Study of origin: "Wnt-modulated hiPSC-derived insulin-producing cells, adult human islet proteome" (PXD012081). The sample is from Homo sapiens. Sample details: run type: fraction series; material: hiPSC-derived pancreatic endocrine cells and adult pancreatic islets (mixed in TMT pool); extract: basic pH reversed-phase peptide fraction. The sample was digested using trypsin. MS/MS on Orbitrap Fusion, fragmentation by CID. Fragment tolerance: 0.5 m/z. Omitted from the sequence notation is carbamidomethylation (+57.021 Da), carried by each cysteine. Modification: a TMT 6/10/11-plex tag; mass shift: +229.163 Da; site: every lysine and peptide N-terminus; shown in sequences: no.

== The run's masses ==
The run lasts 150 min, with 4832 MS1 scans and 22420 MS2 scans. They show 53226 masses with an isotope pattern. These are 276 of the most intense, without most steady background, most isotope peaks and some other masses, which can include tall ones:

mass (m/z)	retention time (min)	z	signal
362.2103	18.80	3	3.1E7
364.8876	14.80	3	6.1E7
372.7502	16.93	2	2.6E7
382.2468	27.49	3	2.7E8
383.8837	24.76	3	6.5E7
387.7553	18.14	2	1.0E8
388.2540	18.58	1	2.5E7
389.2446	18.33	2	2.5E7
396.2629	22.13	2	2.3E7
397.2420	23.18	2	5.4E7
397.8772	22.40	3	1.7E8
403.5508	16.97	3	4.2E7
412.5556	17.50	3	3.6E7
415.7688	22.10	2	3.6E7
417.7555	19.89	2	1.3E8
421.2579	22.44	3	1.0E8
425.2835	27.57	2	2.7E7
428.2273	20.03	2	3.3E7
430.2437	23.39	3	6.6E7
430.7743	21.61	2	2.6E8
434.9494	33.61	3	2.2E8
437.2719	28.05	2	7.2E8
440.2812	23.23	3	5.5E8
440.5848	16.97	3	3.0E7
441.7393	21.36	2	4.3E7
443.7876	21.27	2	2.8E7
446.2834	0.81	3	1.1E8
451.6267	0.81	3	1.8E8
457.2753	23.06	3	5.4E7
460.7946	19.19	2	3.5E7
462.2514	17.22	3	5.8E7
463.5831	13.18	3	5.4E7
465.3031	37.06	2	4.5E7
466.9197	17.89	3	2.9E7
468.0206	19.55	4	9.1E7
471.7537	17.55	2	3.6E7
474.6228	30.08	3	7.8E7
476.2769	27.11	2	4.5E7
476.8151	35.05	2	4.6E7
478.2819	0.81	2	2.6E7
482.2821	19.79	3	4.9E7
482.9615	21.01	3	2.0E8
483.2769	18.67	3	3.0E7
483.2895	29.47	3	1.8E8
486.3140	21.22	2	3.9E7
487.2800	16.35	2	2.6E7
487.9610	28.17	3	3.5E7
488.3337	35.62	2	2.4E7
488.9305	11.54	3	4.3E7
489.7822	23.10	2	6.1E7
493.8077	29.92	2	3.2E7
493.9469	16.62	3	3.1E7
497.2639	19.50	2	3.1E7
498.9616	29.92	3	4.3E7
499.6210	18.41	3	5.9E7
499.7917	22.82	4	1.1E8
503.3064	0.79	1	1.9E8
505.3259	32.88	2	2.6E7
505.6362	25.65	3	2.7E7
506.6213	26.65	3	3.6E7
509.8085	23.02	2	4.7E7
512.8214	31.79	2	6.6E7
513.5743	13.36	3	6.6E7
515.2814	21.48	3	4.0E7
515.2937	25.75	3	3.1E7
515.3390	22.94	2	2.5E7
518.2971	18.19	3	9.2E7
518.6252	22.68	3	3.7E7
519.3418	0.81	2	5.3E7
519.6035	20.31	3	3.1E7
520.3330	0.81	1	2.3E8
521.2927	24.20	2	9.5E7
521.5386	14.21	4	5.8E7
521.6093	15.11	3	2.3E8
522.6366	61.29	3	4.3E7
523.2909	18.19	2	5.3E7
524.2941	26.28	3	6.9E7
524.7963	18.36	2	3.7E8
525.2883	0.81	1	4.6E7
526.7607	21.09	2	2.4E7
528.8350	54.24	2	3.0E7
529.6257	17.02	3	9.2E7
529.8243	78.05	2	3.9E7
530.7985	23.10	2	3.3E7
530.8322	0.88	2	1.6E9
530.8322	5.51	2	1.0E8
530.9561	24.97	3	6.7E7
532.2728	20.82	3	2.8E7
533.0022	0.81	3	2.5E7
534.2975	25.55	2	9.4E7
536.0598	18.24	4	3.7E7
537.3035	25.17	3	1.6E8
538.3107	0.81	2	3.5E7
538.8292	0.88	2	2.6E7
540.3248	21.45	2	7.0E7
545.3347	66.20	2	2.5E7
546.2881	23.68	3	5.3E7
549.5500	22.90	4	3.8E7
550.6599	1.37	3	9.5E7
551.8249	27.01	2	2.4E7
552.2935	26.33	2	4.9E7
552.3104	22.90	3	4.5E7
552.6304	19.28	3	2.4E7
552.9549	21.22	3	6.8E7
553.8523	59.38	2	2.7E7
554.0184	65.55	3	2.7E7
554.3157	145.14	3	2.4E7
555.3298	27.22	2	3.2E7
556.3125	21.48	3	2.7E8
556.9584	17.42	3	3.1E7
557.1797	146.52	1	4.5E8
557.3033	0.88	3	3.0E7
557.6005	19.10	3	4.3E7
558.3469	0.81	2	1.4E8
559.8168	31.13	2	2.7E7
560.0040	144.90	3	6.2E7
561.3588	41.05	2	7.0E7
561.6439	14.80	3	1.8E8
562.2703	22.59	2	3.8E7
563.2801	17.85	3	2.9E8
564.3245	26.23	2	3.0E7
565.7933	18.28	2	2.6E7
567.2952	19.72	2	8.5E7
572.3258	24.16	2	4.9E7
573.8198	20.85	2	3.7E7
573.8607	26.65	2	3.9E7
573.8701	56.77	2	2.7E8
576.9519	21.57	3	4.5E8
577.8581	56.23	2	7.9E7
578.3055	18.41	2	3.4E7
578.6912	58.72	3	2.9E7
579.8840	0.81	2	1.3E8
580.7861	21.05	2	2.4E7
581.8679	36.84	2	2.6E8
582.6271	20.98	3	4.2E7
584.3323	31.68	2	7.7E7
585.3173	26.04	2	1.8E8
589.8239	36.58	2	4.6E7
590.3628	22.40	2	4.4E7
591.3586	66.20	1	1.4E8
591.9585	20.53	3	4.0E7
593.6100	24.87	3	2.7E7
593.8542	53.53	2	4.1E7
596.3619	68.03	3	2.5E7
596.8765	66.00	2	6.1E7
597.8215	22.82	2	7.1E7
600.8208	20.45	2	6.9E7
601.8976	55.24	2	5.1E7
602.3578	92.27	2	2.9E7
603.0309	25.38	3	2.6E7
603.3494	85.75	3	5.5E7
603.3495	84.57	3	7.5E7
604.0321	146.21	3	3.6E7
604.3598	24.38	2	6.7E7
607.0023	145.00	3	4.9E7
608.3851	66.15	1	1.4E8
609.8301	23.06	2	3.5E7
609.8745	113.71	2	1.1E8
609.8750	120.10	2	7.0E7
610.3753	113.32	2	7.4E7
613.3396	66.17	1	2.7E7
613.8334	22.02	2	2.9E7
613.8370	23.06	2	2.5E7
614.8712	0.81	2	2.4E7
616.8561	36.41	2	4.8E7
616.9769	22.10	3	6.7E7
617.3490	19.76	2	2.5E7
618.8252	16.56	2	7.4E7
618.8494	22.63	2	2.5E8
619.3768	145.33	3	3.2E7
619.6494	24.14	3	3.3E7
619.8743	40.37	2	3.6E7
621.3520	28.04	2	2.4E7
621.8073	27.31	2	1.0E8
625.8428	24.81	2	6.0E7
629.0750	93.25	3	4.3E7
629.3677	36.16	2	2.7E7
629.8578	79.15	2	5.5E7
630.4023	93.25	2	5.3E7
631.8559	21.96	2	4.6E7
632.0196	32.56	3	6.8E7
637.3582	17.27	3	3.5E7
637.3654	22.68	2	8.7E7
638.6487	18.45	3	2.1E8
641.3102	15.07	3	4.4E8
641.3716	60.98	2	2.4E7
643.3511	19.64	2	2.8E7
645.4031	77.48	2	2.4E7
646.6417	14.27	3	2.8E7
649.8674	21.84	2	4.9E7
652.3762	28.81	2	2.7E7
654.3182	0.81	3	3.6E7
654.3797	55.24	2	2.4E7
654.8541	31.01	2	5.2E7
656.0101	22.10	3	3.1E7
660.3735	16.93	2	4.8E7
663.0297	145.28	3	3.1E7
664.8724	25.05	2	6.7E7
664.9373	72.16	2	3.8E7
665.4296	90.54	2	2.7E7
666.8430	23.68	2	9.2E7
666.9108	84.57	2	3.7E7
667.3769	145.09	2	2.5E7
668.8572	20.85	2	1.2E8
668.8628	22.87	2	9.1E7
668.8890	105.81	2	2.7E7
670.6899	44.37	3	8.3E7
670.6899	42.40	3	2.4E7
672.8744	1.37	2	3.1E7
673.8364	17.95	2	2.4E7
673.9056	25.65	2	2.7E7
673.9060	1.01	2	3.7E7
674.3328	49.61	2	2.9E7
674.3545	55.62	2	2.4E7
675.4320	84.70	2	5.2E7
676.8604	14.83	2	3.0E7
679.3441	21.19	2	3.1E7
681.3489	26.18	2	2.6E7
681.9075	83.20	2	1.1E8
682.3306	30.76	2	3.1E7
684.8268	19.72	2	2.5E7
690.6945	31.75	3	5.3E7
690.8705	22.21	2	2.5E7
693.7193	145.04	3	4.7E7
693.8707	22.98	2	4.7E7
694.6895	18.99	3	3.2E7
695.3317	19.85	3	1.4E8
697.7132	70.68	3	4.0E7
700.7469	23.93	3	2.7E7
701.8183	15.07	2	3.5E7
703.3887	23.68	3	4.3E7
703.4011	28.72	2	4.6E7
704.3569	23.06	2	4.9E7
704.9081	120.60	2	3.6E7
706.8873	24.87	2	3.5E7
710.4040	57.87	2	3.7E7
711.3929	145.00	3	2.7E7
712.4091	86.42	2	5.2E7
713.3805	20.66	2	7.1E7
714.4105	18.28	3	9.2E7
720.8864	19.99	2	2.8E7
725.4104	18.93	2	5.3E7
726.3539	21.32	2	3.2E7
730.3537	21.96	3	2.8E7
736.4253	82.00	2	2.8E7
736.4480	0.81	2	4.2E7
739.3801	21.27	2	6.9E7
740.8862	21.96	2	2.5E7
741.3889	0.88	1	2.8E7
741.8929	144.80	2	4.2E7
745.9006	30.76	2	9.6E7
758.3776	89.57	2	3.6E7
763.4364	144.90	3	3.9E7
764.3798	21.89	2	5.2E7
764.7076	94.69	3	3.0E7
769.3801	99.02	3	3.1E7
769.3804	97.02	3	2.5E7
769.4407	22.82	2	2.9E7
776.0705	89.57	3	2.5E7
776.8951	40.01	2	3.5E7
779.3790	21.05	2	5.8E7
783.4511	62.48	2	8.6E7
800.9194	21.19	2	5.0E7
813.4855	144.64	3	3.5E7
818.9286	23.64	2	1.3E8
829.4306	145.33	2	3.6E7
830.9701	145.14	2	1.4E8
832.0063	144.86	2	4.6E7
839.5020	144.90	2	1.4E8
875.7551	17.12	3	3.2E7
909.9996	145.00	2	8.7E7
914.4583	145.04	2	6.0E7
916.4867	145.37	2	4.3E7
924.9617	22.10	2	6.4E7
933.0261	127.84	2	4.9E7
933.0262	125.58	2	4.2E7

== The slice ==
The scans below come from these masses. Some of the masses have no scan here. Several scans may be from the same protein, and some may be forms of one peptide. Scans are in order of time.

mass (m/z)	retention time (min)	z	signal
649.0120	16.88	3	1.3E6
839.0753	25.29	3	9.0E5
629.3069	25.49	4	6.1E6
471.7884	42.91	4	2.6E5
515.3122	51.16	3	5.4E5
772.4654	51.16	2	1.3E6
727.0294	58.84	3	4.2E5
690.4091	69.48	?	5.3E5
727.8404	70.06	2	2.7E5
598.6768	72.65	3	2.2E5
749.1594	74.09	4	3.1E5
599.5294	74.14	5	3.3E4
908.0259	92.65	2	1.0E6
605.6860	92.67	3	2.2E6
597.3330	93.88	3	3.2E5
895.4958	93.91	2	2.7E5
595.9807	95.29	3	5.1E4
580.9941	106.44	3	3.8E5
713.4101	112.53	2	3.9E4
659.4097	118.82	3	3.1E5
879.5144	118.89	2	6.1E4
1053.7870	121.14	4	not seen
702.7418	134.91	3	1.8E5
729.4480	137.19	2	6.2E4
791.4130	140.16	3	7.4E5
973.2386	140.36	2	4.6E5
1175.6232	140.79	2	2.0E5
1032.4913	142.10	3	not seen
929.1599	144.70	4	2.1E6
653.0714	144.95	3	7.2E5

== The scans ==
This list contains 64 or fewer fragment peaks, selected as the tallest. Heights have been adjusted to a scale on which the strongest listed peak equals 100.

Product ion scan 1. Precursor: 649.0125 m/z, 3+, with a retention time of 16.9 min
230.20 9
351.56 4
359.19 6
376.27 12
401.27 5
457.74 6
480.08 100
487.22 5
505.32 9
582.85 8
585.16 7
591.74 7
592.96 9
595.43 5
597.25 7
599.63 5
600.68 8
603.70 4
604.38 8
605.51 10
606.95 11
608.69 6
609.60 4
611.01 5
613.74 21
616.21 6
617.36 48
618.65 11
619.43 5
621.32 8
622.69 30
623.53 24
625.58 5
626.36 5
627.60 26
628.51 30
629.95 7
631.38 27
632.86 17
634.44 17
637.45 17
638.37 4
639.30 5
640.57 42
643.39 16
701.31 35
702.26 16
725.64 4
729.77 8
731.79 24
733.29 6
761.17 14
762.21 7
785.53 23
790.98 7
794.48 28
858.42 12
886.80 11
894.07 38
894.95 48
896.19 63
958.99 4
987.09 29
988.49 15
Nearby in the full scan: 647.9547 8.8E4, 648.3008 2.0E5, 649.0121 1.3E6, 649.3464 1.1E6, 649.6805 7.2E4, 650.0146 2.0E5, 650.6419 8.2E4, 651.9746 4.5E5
First choice: EQCNPETRPVEK
Assignment confidence: 0.99
Source protein: Zinc finger HIT domain-containing protein 3 (ZNHIT3, Q15649)
Matched peaks: y1 at 376.27; y6²⁺ at 480.08; y2 at 505.32; y8²⁺ at 592.96; y3 at 604.38; b8-H2O²⁺ at 613.74; b8²⁺ at 622.69; y4 at 701.31; y4+i at 702.26; y10²⁺ at 729.77; b4 at 761.17; b4+i at 762.21; b5 at 858.42

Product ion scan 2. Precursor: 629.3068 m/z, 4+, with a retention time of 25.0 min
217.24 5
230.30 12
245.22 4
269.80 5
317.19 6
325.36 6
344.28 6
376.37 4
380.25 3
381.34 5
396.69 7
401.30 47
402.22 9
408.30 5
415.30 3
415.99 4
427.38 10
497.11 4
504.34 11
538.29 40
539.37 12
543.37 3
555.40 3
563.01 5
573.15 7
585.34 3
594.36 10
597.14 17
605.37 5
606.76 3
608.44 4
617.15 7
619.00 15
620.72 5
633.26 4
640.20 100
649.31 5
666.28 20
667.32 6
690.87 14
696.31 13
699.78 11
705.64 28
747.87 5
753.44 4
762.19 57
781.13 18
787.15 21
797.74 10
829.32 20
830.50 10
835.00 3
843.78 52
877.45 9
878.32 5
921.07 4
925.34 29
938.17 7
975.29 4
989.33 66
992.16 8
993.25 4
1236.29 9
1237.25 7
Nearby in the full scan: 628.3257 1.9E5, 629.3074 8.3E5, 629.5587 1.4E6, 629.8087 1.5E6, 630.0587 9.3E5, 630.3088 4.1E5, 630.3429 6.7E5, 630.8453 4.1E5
First choice: NCEQCKPFYYQHPER
Assignment confidence: 0.99
Source protein: Laminin subunit beta-1 (LAMB1, P07942)
Matched peaks: y4²⁺ at 269.80; b1 at 344.28; y3 at 401.30; y3+i at 402.22; y6²⁺ at 415.30; b2 at 504.34; y4 at 538.29; y4+i at 539.37; a3 at 605.37; y9²⁺ at 619.00; b3 at 633.26; b6²⁺ at 640.20; y5-NH3 at 649.31; y5 at 666.28; y5+i at 667.32; b12³⁺ at 705.64; b8²⁺ at 762.19; b14³⁺ at 781.13; y10²⁺ at 797.74; y6 at 829.32; y6+i at 830.50; b9²⁺ at 843.78; y11²⁺ at 877.45; b10²⁺ at 925.34; b11²⁺ at 989.33

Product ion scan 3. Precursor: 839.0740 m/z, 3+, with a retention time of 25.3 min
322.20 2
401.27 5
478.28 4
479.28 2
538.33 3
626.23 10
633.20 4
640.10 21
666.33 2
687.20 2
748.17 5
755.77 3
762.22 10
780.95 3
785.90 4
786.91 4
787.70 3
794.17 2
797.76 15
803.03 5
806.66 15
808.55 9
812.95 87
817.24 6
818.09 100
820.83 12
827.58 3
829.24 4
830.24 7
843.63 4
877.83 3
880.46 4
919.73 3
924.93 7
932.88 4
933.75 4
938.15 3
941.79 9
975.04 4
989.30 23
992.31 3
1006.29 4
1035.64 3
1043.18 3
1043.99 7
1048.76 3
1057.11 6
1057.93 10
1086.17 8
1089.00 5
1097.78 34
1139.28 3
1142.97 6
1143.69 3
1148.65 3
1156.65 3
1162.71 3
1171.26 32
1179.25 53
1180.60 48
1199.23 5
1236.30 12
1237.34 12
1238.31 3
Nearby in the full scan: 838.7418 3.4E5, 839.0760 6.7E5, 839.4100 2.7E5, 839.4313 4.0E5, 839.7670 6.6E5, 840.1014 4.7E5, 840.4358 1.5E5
First choice: NCEQCKPFYYQHPER with an M+1 precursor
Assignment confidence: 0.95
Source protein: Laminin subunit beta-1 (LAMB1, P07942)
Matched peaks: y3 at 401.27; y4 at 538.33; b3 at 633.20; b6²⁺ at 640.10; y5 at 666.33; b8²⁺ at 762.22; y10²⁺ at 797.76; b9²⁺ at 843.63; b10²⁺ at 924.93; y12²⁺ at 941.79; b11²⁺ at 989.30; y7 at 992.31; b12²⁺ at 1057.93; y14²⁺ at 1086.17; y9 at 1236.30

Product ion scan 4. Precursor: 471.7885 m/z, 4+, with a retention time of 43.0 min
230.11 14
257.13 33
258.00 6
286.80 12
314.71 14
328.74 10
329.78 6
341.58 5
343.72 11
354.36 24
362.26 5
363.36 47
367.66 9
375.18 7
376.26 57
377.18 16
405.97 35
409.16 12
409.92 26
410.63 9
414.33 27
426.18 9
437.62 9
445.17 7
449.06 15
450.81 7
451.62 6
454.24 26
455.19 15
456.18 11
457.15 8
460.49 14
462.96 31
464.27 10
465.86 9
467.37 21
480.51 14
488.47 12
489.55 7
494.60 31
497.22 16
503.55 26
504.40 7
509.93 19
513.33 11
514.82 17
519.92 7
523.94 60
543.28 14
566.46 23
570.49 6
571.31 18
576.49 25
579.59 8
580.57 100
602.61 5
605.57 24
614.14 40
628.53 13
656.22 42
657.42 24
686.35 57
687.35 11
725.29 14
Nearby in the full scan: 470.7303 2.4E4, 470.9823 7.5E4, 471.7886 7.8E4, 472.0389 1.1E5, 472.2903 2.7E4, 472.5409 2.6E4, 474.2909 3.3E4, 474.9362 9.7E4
First choice: FKPQSLPDHK
Assignment confidence: 0.99
Source protein: Tissue alpha-L-fucosidase (FUCA1, P04066)
Matched peaks: y2²⁺ at 257.13; y4²⁺ at 363.36; y1 at 376.26; b4²⁺ at 480.51; y2 at 513.33; b5²⁺ at 523.94; b6²⁺ at 580.57; y3 at 628.53; b8²⁺ at 686.35; y4 at 725.29

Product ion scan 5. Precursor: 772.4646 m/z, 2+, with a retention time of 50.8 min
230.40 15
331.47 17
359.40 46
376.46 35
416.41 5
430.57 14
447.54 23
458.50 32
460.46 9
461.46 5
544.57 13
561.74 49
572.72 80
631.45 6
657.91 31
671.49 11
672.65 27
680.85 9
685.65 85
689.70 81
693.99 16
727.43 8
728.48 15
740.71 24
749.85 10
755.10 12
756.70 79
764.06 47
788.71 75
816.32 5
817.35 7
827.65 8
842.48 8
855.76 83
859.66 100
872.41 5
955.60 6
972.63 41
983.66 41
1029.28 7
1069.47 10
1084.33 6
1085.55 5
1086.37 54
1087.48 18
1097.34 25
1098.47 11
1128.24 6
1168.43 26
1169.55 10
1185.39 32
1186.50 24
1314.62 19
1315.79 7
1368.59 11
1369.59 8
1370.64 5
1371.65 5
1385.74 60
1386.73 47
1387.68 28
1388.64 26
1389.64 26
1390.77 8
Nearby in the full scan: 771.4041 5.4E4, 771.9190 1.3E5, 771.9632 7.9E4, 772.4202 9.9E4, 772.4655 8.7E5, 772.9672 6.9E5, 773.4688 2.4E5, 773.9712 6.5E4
First choice: EVNLAVQNAK
Assignment confidence: 0.99
Source protein: 4-trimethylaminobutyraldehyde dehydrogenase (ALDH9A1, P49189)
Matched peaks: a1 at 331.47; b1 at 359.40; y1 at 376.46; y2 at 447.54; b2 at 458.50; a3 or y3-NH3 at 544.57; y3 at 561.74; b3 at 572.72; y4-H2O at 671.49; y4-NH3 at 672.65; b4 at 685.65; y4 at 689.70; b5 at 756.70; y5 at 788.71; a6 at 827.65; y6-NH3 at 842.48; b6 at 855.76; y6 at 859.66; y7 at 972.63; b7 at 983.66

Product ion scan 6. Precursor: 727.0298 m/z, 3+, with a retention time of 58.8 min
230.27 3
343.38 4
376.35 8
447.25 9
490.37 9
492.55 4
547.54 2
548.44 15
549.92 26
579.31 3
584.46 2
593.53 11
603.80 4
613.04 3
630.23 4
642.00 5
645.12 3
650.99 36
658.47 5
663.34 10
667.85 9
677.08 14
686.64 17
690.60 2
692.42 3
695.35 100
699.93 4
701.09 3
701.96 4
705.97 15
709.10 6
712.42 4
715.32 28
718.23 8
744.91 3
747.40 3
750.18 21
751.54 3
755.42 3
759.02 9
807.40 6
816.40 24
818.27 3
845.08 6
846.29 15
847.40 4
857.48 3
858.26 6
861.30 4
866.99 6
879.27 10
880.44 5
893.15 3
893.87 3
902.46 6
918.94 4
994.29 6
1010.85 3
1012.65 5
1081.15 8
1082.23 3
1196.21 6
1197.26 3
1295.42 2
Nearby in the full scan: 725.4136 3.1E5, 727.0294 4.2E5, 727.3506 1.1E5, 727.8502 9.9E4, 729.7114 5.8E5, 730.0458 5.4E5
First choice: LFPVCHDSDESDTAK
Assignment confidence: 0.99
Source protein: DNA (cytosine-5)-methyltransferase 3A (DNMT3A, Q9Y6K1)
Matched peaks: y1 at 376.35; y2 at 447.25; b2 at 490.37; y3 at 548.44; b7²⁺ at 549.92; b8²⁺ at 593.53; b9²⁺ at 650.99; y4 at 663.34; b10²⁺ at 715.32; y11²⁺ at 747.40; y5 at 750.18; b11²⁺ at 759.02; b12²⁺ at 816.40; b5 at 846.29; b5+i at 847.40; y6-H2O at 861.30; b13²⁺ at 866.99; y6 at 879.27; y6+i at 880.44; b14²⁺ at 902.46; y14²⁺ at 918.94; y7 at 994.29

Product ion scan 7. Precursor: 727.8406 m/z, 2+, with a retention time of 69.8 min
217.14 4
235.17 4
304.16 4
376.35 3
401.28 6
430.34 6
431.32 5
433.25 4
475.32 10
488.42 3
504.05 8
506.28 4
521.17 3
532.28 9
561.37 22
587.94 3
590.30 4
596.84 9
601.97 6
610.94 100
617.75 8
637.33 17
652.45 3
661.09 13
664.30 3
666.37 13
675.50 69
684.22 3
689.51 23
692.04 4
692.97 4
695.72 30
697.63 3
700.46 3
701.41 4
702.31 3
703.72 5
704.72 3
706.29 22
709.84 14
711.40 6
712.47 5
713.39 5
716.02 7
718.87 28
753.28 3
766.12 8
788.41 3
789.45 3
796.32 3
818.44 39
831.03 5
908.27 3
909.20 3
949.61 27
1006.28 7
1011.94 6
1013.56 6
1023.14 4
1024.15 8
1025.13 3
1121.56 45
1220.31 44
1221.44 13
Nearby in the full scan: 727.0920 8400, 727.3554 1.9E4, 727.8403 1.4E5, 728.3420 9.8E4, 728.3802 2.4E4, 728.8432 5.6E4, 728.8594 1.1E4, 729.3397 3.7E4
First choice: TVCVEMGDVES
Assignment confidence: 0.99
Source protein: 4-trimethylaminobutyraldehyde dehydrogenase (ALDH9A1, P49189)
Matched peaks: y2-H2O at 217.14; y2 at 235.17; b2 at 430.34; y5 at 506.28; b3 at 590.30; y6 at 637.33; b4 at 689.51; precursor-H2O²⁺ at 718.87; y7 at 766.12; b5 at 818.44; b6 at 949.61; b8 at 1121.56; b9 at 1220.31; b9+i at 1221.44

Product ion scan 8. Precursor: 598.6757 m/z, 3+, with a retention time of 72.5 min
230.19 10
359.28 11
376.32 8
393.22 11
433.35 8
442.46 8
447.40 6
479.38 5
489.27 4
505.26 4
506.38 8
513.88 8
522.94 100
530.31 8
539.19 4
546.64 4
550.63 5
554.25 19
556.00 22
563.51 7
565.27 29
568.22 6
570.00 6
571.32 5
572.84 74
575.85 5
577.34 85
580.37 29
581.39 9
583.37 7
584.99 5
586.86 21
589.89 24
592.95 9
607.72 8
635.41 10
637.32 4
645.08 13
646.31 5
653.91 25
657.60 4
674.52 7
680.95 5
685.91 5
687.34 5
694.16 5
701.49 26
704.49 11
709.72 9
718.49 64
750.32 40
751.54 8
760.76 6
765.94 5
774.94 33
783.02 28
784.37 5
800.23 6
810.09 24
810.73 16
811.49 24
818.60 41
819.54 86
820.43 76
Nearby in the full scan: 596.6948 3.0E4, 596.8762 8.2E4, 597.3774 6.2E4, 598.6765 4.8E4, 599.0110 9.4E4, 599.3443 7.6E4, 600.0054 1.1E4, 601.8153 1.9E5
First choice: YLEDKAQELAR
Assignment confidence: 0.99
Source protein: Laminin subunit beta-1 (LAMB1, P07942)
Matched peaks: y3 at 359.28; b1 at 393.22; b2 at 506.38; y7²⁺ at 522.94; b5²⁺ at 554.25; y8²⁺ at 580.37; b6²⁺ at 589.89; precursor-H2O³⁺ at 592.95; b3 at 635.41; y9²⁺ or b7-H2O²⁺ at 645.08; b7²⁺ at 653.91; y6 at 687.34; y10²⁺ at 701.49; b8²⁺ at 718.49; b4 at 750.32; b9²⁺ at 774.94; b10²⁺ at 810.73

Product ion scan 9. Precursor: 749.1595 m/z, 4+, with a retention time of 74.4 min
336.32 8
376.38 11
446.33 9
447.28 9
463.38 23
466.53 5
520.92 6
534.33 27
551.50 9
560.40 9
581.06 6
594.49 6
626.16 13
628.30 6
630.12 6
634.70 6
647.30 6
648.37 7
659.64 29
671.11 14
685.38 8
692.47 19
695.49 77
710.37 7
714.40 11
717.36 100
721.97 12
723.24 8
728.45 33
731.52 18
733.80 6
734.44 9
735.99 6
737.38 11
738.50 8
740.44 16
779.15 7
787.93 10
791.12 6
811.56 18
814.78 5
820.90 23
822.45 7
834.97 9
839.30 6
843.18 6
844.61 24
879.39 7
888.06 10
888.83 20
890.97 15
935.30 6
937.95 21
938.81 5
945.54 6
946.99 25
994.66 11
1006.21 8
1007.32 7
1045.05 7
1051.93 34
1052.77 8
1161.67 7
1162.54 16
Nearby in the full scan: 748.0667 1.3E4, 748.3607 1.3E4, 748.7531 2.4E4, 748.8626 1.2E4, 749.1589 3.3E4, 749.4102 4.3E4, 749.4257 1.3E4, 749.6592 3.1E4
First choice: NKETLGSEAVSSNVIDYGHASK
Assignment confidence: 0.99
Source protein: Zinc finger protein 638 (ZNF638, Q14966)
Matched peaks: y4²⁺ at 336.32; y1 at 376.38; y2-NH3 or y6²⁺ at 446.33; y2 at 463.38; y3 at 534.33; b6²⁺ at 551.50; y8²⁺ at 560.40; b8²⁺ at 659.64; y5 at 728.45; b11²⁺ at 787.93; b19³⁺ at 820.90; b12-H2O²⁺ at 822.45; b20³⁺ at 844.61; b13²⁺ at 888.83; b14²⁺ or y16-H2O²⁺ at 937.95; y16²⁺ at 946.99; b15²⁺ at 994.66; b16²⁺ at 1051.93; b18²⁺ at 1162.54

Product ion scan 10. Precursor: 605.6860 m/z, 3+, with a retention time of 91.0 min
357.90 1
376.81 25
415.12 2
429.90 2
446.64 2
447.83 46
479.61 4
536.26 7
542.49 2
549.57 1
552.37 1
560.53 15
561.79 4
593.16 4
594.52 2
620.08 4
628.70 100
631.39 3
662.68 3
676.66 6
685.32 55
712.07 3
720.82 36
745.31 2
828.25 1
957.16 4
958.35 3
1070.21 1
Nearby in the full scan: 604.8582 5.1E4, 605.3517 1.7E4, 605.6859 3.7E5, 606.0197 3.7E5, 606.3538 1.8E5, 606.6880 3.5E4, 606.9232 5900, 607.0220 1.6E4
First choice: LGENNAELNALAK
Assignment confidence: 0.90
Source protein: Carboxypeptidase B (CPB1, P15086)
Matched peaks: y6²⁺ at 429.90; y3 at 560.53; b10²⁺ at 628.70; y4 at 631.39; b11²⁺ at 685.32; b12²⁺ at 720.82; y5 at 745.31; b6 at 828.25; b7 at 957.16; b7+i at 958.35

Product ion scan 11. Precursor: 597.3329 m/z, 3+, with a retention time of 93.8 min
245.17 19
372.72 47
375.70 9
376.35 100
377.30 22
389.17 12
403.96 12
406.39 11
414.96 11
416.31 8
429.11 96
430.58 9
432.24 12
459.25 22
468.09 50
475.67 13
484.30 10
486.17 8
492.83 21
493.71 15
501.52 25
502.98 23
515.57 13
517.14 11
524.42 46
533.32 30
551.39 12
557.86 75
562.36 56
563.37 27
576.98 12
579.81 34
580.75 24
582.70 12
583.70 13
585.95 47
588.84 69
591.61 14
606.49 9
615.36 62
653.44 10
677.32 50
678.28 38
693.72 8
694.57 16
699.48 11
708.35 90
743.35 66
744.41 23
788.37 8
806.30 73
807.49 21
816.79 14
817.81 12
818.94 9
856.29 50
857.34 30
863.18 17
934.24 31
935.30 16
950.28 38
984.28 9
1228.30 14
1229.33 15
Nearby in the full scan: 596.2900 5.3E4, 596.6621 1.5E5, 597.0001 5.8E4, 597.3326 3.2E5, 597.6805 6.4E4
First choice: SIANQIQEDWK
Assignment confidence: 0.99
Source protein: Serine-protein kinase ATM (ATM, Q13315)
Matched peaks: y1 at 376.35; y1+i at 377.30; b6²⁺ at 429.11; y5²⁺ at 468.09; b7²⁺ at 492.83; y6²⁺ at 524.42; y2 at 562.36; y2+i at 563.37; precursor-H2O³⁺ at 591.61; b4 at 615.36; y3 at 677.32; b10²⁺ at 708.35; b5 at 743.35; b5+i at 744.41; y4-H2O at 788.37; y4 at 806.30; y4+i at 807.49; b6 at 856.29; b6+i at 857.34; y5 at 934.24; y5+i at 935.30

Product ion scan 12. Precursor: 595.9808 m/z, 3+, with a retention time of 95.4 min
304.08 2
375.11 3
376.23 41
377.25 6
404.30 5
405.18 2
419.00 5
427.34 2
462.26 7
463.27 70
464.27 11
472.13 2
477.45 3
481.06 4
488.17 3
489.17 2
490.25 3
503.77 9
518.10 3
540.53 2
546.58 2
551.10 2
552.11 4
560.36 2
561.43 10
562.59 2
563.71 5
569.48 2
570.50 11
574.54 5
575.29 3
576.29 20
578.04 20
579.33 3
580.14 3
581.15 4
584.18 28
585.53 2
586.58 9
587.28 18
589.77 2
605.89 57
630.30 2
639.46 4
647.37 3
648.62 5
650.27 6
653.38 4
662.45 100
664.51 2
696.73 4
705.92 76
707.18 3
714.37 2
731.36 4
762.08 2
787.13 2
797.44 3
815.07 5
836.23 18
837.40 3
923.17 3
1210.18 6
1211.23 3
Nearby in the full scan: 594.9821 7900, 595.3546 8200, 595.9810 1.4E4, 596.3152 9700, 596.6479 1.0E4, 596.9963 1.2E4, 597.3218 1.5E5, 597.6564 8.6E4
First choice: M(+15.99)CLWSTDAISK
Assignment confidence: 0.99
Source protein: Hsp90 co-chaperone Cdc37-like 1 (CDC37L1, Q7L3B6)
Matched peaks: y1 at 376.23; b5²⁺ at 462.26; y2 at 463.27; y2+i at 464.27; b6-H2O²⁺ at 503.77; b7-H2O²⁺ at 561.43; b7²⁺ at 570.50; y3 at 576.29; b8²⁺ at 605.89; y4 at 647.37; b3 at 650.27; b9²⁺ at 662.45; b4 at 836.23; b4+i at 837.40

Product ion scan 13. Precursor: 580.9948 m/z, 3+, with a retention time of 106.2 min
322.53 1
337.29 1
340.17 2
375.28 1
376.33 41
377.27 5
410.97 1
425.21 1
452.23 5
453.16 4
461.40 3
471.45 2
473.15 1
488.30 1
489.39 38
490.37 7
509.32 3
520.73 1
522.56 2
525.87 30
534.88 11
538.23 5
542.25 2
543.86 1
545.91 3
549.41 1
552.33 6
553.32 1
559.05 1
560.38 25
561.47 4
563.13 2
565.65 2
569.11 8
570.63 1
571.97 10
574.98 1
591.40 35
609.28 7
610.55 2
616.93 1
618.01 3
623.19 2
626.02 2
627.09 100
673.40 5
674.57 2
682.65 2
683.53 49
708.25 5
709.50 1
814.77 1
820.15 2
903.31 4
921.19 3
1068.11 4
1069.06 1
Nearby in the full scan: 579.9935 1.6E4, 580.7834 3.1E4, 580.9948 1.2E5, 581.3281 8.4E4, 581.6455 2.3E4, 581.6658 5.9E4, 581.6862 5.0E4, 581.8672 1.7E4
First choice: ATCEETFLAIK
Assignment confidence: 0.99
Source protein: Carboxypeptidase B (CPB1, P15086)
Matched peaks: y1 at 376.33; y1+i at 377.27; y2 at 489.39; y2+i at 490.37; y7²⁺ at 525.87; b7²⁺ at 534.88; y3-H2O at 542.25; y3 at 560.38; y3+i at 561.47; b8²⁺ at 591.40; b9²⁺ at 627.09; y4 at 673.40; y4+i at 674.57; b10²⁺ at 683.53; b6-H2O at 903.31; b6 at 921.19

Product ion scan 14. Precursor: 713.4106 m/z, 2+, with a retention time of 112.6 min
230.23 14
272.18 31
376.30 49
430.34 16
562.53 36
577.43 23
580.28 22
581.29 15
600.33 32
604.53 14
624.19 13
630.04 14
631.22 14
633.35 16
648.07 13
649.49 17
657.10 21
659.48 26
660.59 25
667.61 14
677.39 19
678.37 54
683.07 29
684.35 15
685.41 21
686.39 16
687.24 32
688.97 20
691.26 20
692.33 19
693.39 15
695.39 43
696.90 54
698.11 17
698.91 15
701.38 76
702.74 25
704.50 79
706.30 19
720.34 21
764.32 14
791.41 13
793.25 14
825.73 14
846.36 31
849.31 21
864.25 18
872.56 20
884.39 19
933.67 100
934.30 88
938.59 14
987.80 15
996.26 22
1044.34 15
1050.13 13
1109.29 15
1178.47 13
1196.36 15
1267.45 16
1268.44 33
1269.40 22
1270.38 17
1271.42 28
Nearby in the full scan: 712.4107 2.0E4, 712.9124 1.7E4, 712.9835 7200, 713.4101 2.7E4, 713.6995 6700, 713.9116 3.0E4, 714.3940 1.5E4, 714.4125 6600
First choice: SLFESAWK
Assignment confidence: 0.99
Source protein: TRAF3-interacting protein 1 (TRAF3IP1, Q8TDR0)
Matched peaks: y1 at 376.30; b2 at 430.34; y2 at 562.53; b3 at 577.43; y3 at 633.35; precursor-H2O²⁺ at 704.50; b4 at 706.30; y4 at 720.34; b5 at 793.25; b6-H2O at 846.36; y5 at 849.31; b6 at 864.25

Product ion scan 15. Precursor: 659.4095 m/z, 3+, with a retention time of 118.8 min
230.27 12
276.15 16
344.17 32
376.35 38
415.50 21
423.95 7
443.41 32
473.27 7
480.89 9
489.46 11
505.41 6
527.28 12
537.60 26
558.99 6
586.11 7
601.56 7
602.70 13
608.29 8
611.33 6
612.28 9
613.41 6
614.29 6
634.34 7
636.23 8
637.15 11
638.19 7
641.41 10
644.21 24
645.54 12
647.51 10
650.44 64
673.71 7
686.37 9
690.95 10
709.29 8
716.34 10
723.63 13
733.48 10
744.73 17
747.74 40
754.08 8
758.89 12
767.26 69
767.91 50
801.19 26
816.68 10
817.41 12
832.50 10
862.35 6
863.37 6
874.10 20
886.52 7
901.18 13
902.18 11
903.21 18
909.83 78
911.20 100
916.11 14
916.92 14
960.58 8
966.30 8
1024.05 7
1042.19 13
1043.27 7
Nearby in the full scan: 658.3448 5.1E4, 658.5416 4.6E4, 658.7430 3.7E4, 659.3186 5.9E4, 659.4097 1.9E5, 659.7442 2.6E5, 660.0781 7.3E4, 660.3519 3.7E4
First choice: NVPFSELNLKK
Assignment confidence: 0.99
Source protein: Zinc finger protein 638 (ZNF638, Q14966)
Matched peaks: b1 at 344.17; y1 at 376.35; y3²⁺ at 423.95; b2 or b6-H2O²⁺ at 443.41; y4²⁺ at 480.89; y5²⁺ at 537.60; y7²⁺ at 645.54; y2 at 733.48; y9²⁺ at 767.26; b10²⁺ at 801.19; y10²⁺ at 817.41; b6-NH3 at 886.52; y4 at 960.58

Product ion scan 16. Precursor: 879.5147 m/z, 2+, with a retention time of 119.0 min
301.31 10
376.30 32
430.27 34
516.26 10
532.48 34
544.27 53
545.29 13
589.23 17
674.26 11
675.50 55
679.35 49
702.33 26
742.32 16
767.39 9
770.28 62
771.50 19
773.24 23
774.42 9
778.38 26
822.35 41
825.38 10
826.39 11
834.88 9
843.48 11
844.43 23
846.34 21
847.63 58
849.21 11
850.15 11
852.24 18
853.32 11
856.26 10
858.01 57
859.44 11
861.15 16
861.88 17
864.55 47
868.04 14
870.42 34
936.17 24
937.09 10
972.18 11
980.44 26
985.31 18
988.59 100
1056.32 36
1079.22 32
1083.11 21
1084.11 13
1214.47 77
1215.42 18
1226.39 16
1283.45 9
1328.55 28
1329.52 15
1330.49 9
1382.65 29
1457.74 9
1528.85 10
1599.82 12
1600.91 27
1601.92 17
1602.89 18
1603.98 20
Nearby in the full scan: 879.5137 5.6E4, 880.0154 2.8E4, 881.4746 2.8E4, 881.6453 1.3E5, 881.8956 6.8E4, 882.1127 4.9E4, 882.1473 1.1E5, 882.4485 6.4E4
First choice: AENPEPLVFGVK
Assignment confidence: 0.99
Source protein: Cadherin-17 (CDH17, Q12864)
Matched peaks: b1 at 301.31; y1 at 376.30; b2 at 430.27; a3 at 516.26; y3 at 532.48; b3 at 544.27; b3+i at 545.29; y4 at 679.35; a5 at 742.32; b5 at 770.28; y5 at 778.38; b6-H2O at 849.21; precursor-H2O²⁺ at 870.42; b7 at 980.44; y7 at 988.59; y9 at 1214.47; y9+i at 1215.42; b9 at 1226.39; b10 at 1283.45; y10 at 1328.55; y10+i at 1329.52; b11 at 1382.65; y11 at 1457.74

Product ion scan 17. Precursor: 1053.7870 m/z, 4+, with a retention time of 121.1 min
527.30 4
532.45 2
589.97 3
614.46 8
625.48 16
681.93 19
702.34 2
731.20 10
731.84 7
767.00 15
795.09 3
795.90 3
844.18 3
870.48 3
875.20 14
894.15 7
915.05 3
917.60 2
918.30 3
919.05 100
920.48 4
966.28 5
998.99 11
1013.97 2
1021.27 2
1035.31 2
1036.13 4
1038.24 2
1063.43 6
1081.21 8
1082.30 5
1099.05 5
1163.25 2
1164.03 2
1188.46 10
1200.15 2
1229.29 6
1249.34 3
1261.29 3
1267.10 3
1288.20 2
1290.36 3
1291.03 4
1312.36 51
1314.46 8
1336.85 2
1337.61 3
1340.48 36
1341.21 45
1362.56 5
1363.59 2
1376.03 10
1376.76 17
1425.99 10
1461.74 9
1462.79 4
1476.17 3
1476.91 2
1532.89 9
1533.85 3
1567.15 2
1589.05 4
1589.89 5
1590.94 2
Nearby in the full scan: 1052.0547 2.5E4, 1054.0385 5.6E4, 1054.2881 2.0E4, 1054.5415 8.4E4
First choice: APESPPSADPALVAGPAEEAECPPPRQPQPAQNVLAAPR
Assignment confidence: 0.90
Source protein: DNA-directed RNA polymerase II subunit GRINL1A, isoforms 4/5 (POLR2M, Q6EEV4)
Matched peaks: b11²⁺ at 625.48; b12²⁺ at 681.93; b13²⁺ at 731.20; b14²⁺ at 767.00; y24³⁺ at 875.20; y17²⁺ at 919.05; b8 at 966.28; y18²⁺ at 998.99; b9 at 1081.21; b9+i at 1082.30; y20²⁺ at 1099.05; b22²⁺ at 1188.46; y24²⁺ at 1312.36; y25²⁺ at 1340.48; b12 at 1362.56; b12+i at 1363.59; y26²⁺ at 1376.03; y27²⁺ at 1425.99; b13 at 1461.74; b13+i at 1462.79; b27²⁺ at 1476.17; b14 at 1532.89; b14+i at 1533.85; b15 at 1589.89; b15+i at 1590.94

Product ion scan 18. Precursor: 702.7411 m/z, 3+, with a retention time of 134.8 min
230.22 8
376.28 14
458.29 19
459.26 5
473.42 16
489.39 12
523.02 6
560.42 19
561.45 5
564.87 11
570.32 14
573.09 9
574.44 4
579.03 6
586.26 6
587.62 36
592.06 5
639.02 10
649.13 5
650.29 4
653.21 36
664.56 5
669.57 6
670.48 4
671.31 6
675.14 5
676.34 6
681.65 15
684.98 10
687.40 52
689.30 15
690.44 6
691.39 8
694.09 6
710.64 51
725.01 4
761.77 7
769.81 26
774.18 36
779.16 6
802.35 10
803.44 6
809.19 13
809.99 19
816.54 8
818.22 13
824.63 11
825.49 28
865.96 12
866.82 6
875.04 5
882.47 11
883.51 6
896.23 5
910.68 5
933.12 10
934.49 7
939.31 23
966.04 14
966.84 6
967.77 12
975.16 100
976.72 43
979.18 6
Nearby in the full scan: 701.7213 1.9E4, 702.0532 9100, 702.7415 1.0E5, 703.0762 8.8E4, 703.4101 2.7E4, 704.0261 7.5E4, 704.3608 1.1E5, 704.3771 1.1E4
First choice: LDNDKEMLEALK
Assignment confidence: 0.99
Source protein: Conserved oligomeric Golgi complex subunit 6 (COG6, Q9Y2V7)
Matched peaks: y1 at 376.28; b2 at 458.29; b2+i at 459.26; y2 at 489.39; y3 at 560.42; y3+i at 561.45; b6²⁺ at 587.62; b7²⁺ at 653.21; b4 at 687.40; y8²⁺ at 710.64; b9²⁺ at 774.18; b11²⁺ at 865.96; y11²⁺ at 882.47

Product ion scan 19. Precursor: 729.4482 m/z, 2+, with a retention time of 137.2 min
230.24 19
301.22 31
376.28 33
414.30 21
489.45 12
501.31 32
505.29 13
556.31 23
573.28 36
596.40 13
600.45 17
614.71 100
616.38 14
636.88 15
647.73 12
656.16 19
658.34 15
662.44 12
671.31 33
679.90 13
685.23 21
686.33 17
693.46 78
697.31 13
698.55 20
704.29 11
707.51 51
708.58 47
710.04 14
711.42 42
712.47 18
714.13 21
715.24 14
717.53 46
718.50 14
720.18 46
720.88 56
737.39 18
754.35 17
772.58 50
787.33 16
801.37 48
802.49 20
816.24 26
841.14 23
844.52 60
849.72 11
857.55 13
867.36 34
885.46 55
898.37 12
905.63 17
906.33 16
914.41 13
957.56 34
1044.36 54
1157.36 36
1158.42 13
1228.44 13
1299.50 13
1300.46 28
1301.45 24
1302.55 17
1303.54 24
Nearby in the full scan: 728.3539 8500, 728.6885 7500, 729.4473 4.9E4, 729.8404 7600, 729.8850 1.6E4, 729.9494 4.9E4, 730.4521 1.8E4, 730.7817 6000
First choice: ALSLGTIPSLTR
Assignment confidence: 0.99
Source protein: Transmembrane protein 201 (TMEM201, Q5SNT2)
Matched peaks: b1 at 301.22; b2 at 414.30; b3 at 501.31; y5-NH3 at 556.31; y5 at 573.28; b4-H2O at 596.40; b5 at 671.31; precursor-H2O²⁺ at 720.18; b6-H2O at 754.35; b6 at 772.58; y7 at 787.33; y8 at 844.52; b7 at 885.46; y9 at 957.56; y10 at 1044.36; y11 at 1157.36; y11+i at 1158.42

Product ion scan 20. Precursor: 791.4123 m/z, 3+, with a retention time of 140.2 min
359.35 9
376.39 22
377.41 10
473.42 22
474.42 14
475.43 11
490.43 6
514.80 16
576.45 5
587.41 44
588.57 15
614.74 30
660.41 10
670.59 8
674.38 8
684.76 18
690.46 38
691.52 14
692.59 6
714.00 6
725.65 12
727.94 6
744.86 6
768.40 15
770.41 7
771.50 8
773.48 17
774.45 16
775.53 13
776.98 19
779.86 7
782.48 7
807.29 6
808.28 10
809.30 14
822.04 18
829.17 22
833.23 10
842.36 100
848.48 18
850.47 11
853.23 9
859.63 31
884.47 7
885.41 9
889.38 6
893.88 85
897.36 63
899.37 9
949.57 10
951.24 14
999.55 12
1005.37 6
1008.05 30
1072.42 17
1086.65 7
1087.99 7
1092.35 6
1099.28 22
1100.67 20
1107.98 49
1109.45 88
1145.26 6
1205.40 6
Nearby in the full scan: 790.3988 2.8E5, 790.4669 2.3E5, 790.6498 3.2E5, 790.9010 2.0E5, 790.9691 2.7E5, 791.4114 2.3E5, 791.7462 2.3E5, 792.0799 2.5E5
First choice: ELDSLQTEAESLDNTVK with a sodium ion in place of a proton (+21.982 Da) (unlocalised)
Assignment confidence: 0.90
Source protein: Laminin subunit beta-1 (LAMB1, P07942)
Matched peaks: b1 or y1-NH3 at 359.35; y1 at 376.39; y3 at 576.45; b3 at 587.41; b3+i at 588.57; y9²⁺ at 614.74; b4 at 674.38; b10²⁺ at 684.76; y4 at 690.46; y4+i at 691.52; b11²⁺ at 727.94; b13-H2O²⁺ at 833.23; b13²⁺ at 842.36; y14-H2O²⁺ at 884.47; y14²⁺ at 893.88; b14²⁺ at 899.37; b15²⁺ at 949.57; y15²⁺ at 951.24

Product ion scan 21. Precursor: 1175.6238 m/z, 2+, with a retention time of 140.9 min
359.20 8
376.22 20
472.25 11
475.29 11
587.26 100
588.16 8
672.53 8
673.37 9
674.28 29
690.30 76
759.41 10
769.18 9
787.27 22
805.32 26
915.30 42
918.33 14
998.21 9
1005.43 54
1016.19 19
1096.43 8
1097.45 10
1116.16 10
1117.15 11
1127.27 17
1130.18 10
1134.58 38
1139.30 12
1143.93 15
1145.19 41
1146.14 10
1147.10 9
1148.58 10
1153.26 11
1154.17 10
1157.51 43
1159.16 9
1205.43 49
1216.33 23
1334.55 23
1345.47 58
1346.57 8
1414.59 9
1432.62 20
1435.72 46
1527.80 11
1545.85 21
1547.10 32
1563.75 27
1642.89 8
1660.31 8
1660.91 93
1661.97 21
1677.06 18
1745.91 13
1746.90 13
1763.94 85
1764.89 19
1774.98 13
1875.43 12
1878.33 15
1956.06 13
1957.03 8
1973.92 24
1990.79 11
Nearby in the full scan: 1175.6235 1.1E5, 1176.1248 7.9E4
Compared with scan 20, this peptide measures about 21.98 Da lighter. Recurring here: that scan's b3, b4, y1 and y4.
First choice: ELDSLQTEAESLDNTVK
Assignment confidence: 0.99
Source protein: Laminin subunit beta-1 (LAMB1, P07942)
Matched peaks: y1 at 376.22; b2 at 472.25; y2 at 475.29; b3 at 587.26; b3+i at 588.16; y4-NH3 at 673.37; b4 at 674.28; y4 at 690.30; a5 at 759.41; b5-H2O at 769.18; b5 at 787.27; y5 at 805.32; b6 at 915.30; y6 at 918.33; y7 at 1005.43; y8 at 1134.58; y9 at 1205.43; b9 at 1216.33; y10 at 1334.55; b10 at 1345.47; b10+i at 1346.57; b11-H2O at 1414.59; b11 at 1432.62; y11 at 1435.72; b12-H2O at 1527.80; b12 at 1545.85; y12 at 1563.75; b13-H2O at 1642.89; b13 at 1660.91; b13+i at 1661.97; y14 at 1763.94; y14+i at 1764.89; b14 at 1774.98; y16-H2O at 1973.92

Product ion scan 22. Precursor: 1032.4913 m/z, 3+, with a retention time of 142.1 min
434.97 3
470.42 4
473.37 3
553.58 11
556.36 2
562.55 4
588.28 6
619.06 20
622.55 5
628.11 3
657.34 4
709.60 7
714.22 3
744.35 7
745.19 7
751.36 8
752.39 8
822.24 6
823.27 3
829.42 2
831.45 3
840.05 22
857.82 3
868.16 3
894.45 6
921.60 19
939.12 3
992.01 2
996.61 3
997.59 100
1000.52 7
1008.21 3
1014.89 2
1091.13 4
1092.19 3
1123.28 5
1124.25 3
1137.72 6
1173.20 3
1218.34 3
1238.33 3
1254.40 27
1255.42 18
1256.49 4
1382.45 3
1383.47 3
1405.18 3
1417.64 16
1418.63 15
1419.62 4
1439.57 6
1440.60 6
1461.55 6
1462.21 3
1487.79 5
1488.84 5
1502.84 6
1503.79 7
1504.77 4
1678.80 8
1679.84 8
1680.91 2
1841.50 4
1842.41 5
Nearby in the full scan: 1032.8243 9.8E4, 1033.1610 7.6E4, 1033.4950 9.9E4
First choice: YTYGPGATTIYPAAGGSDDWAYDQGIR
Assignment confidence: 0.99
Source protein: Carboxypeptidase B (CPB1, P15086)
Matched peaks: y4 at 473.37; y5 at 588.28; b3 at 657.34; b4 at 714.22; y6 at 751.36; y7 at 822.24; y7+i at 823.27; y16²⁺ at 840.05; y17²⁺ at 921.60; b20²⁺ at 1137.72; b21²⁺ at 1173.20; b22²⁺ or b10 at 1254.40; y12 at 1382.45; y12+i at 1383.47; b11 at 1417.64; b11+i at 1418.63; y13 at 1439.57; y13+i at 1440.60; y16 at 1678.80; y16+i at 1679.84

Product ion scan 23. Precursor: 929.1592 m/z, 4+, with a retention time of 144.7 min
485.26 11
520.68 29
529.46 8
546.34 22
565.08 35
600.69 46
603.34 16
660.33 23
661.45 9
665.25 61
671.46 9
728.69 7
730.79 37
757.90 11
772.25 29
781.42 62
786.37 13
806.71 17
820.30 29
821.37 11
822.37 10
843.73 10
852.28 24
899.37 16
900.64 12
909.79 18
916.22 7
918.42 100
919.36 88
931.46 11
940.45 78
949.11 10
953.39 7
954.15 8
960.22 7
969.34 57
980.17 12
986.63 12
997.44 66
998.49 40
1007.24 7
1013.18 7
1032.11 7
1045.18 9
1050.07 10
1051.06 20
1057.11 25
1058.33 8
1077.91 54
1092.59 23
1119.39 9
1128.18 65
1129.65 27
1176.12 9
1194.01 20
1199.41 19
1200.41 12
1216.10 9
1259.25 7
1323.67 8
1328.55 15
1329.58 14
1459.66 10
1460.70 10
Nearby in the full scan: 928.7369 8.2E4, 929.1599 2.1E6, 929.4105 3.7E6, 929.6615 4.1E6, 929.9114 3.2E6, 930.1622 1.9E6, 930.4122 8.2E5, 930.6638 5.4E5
First choice: LQSLDLSAAAEMTCGTPPGASCSETECGGPNCR
Assignment confidence: 0.99
Source protein: Laminin subunit beta-1 (LAMB1, P07942)
Matched peaks: b8²⁺ at 529.46; y4 at 546.34; y5 at 603.34; y6 at 660.33; y6+i at 661.45; b4 at 671.46; b5 at 786.37; y7 at 820.30; y7+i at 821.37; b6 at 899.37; y17²⁺ at 918.42; b16²⁺ at 940.45; y8 at 949.11; y18²⁺ or b7-NH3 at 969.34; b7 at 986.63; y19²⁺ at 997.44; y9 at 1050.07; y21²⁺ at 1128.18; b10 at 1199.41; b10+i at 1200.41; b23-H2O²⁺ at 1259.25; b24-H2O²⁺ at 1323.67; b11 at 1328.55; b11+i at 1329.58; b12 at 1459.66; b12+i at 1460.70

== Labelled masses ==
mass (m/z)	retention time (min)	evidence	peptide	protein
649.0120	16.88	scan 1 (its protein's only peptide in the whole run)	EQCNPETRPVEK	ZNHIT3 (rests on one peptide)
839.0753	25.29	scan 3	NCEQCKPFYYQHPER with an M+1 precursor	LAMB1
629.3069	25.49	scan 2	NCEQCKPFYYQHPER	LAMB1
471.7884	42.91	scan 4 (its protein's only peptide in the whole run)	FKPQSLPDHK	FUCA1 (rests on one peptide)
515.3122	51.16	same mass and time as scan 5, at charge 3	EVNLAVQNAK	ALDH9A1
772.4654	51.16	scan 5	EVNLAVQNAK	ALDH9A1
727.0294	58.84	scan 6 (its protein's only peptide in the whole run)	LFPVCHDSDESDTAK	DNMT3A (rests on one peptide)
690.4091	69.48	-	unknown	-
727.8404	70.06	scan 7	TVCVEMGDVES	ALDH9A1
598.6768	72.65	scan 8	YLEDKAQELAR	LAMB1
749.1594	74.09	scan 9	NKETLGSEAVSSNVIDYGHASK	ZNF638
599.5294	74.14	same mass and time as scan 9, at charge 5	NKETLGSEAVSSNVIDYGHASK	ZNF638
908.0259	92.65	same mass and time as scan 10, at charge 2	LGENNAELNALAK	CPB1
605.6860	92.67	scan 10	LGENNAELNALAK	CPB1
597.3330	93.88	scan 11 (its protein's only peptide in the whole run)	SIANQIQEDWK	ATM (rests on one peptide)
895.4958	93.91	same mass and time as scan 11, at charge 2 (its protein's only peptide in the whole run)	SIANQIQEDWK	ATM (rests on one peptide)
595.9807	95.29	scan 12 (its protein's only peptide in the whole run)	M(+15.99)CLWSTDAISK	CDC37L1 (rests on one peptide)
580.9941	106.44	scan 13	ATCEETFLAIK	CPB1
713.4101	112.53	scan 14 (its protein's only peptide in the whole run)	SLFESAWK	TRAF3IP1 (rests on one peptide)
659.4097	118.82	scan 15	NVPFSELNLKK	ZNF638
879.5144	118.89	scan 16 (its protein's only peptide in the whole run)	AENPEPLVFGVK	CDH17 (rests on one peptide)
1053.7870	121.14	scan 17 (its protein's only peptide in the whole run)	APESPPSADPALVAGPAEEAECPPPRQPQPAQNVLAAPR	POLR2M (rests on one peptide)
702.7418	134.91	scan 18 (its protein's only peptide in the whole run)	LDNDKEMLEALK	COG6 (rests on one peptide)
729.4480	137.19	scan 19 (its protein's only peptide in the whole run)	ALSLGTIPSLTR	TMEM201 (rests on one peptide)
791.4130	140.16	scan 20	ELDSLQTEAESLDNTVK, carrying a sodium ion in place of a proton (+21.982 Da) at an undetermined site	LAMB1
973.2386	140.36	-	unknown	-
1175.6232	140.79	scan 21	ELDSLQTEAESLDNTVK	LAMB1
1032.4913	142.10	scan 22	YTYGPGATTIYPAAGGSDDWAYDQGIR	CPB1
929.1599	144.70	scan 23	LQSLDLSAAAEMTCGTPPGASCSETECGGPNCR	LAMB1
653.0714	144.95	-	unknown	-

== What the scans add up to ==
- Scans 2, 3, 8, 20, 21 and 23: 4 peptides of Laminin subunit beta-1 (LAMB1, P07942). These scans cover residues 373-387, 1284-1300, 1385-1417 and 1753-1763 of its 1786 residues.
- Scans 5 and 7: 2 peptides of 4-trimethylaminobutyraldehyde dehydrogenase (ALDH9A1, P49189). These scans cover residues 50-59 and 482-492 of its 494 residues.
- Scans 9 and 15: 2 peptides of Zinc finger protein 638 (ZNF638, Q14966). These scans cover residues 195-216 and 1571-1581 of its 1978 residues.
- Scans 10, 13 and 22: 3 peptides of Carboxypeptidase B (CPB1, P15086). These scans cover residues 320-332, 346-372 and 396-406 of its 417 residues.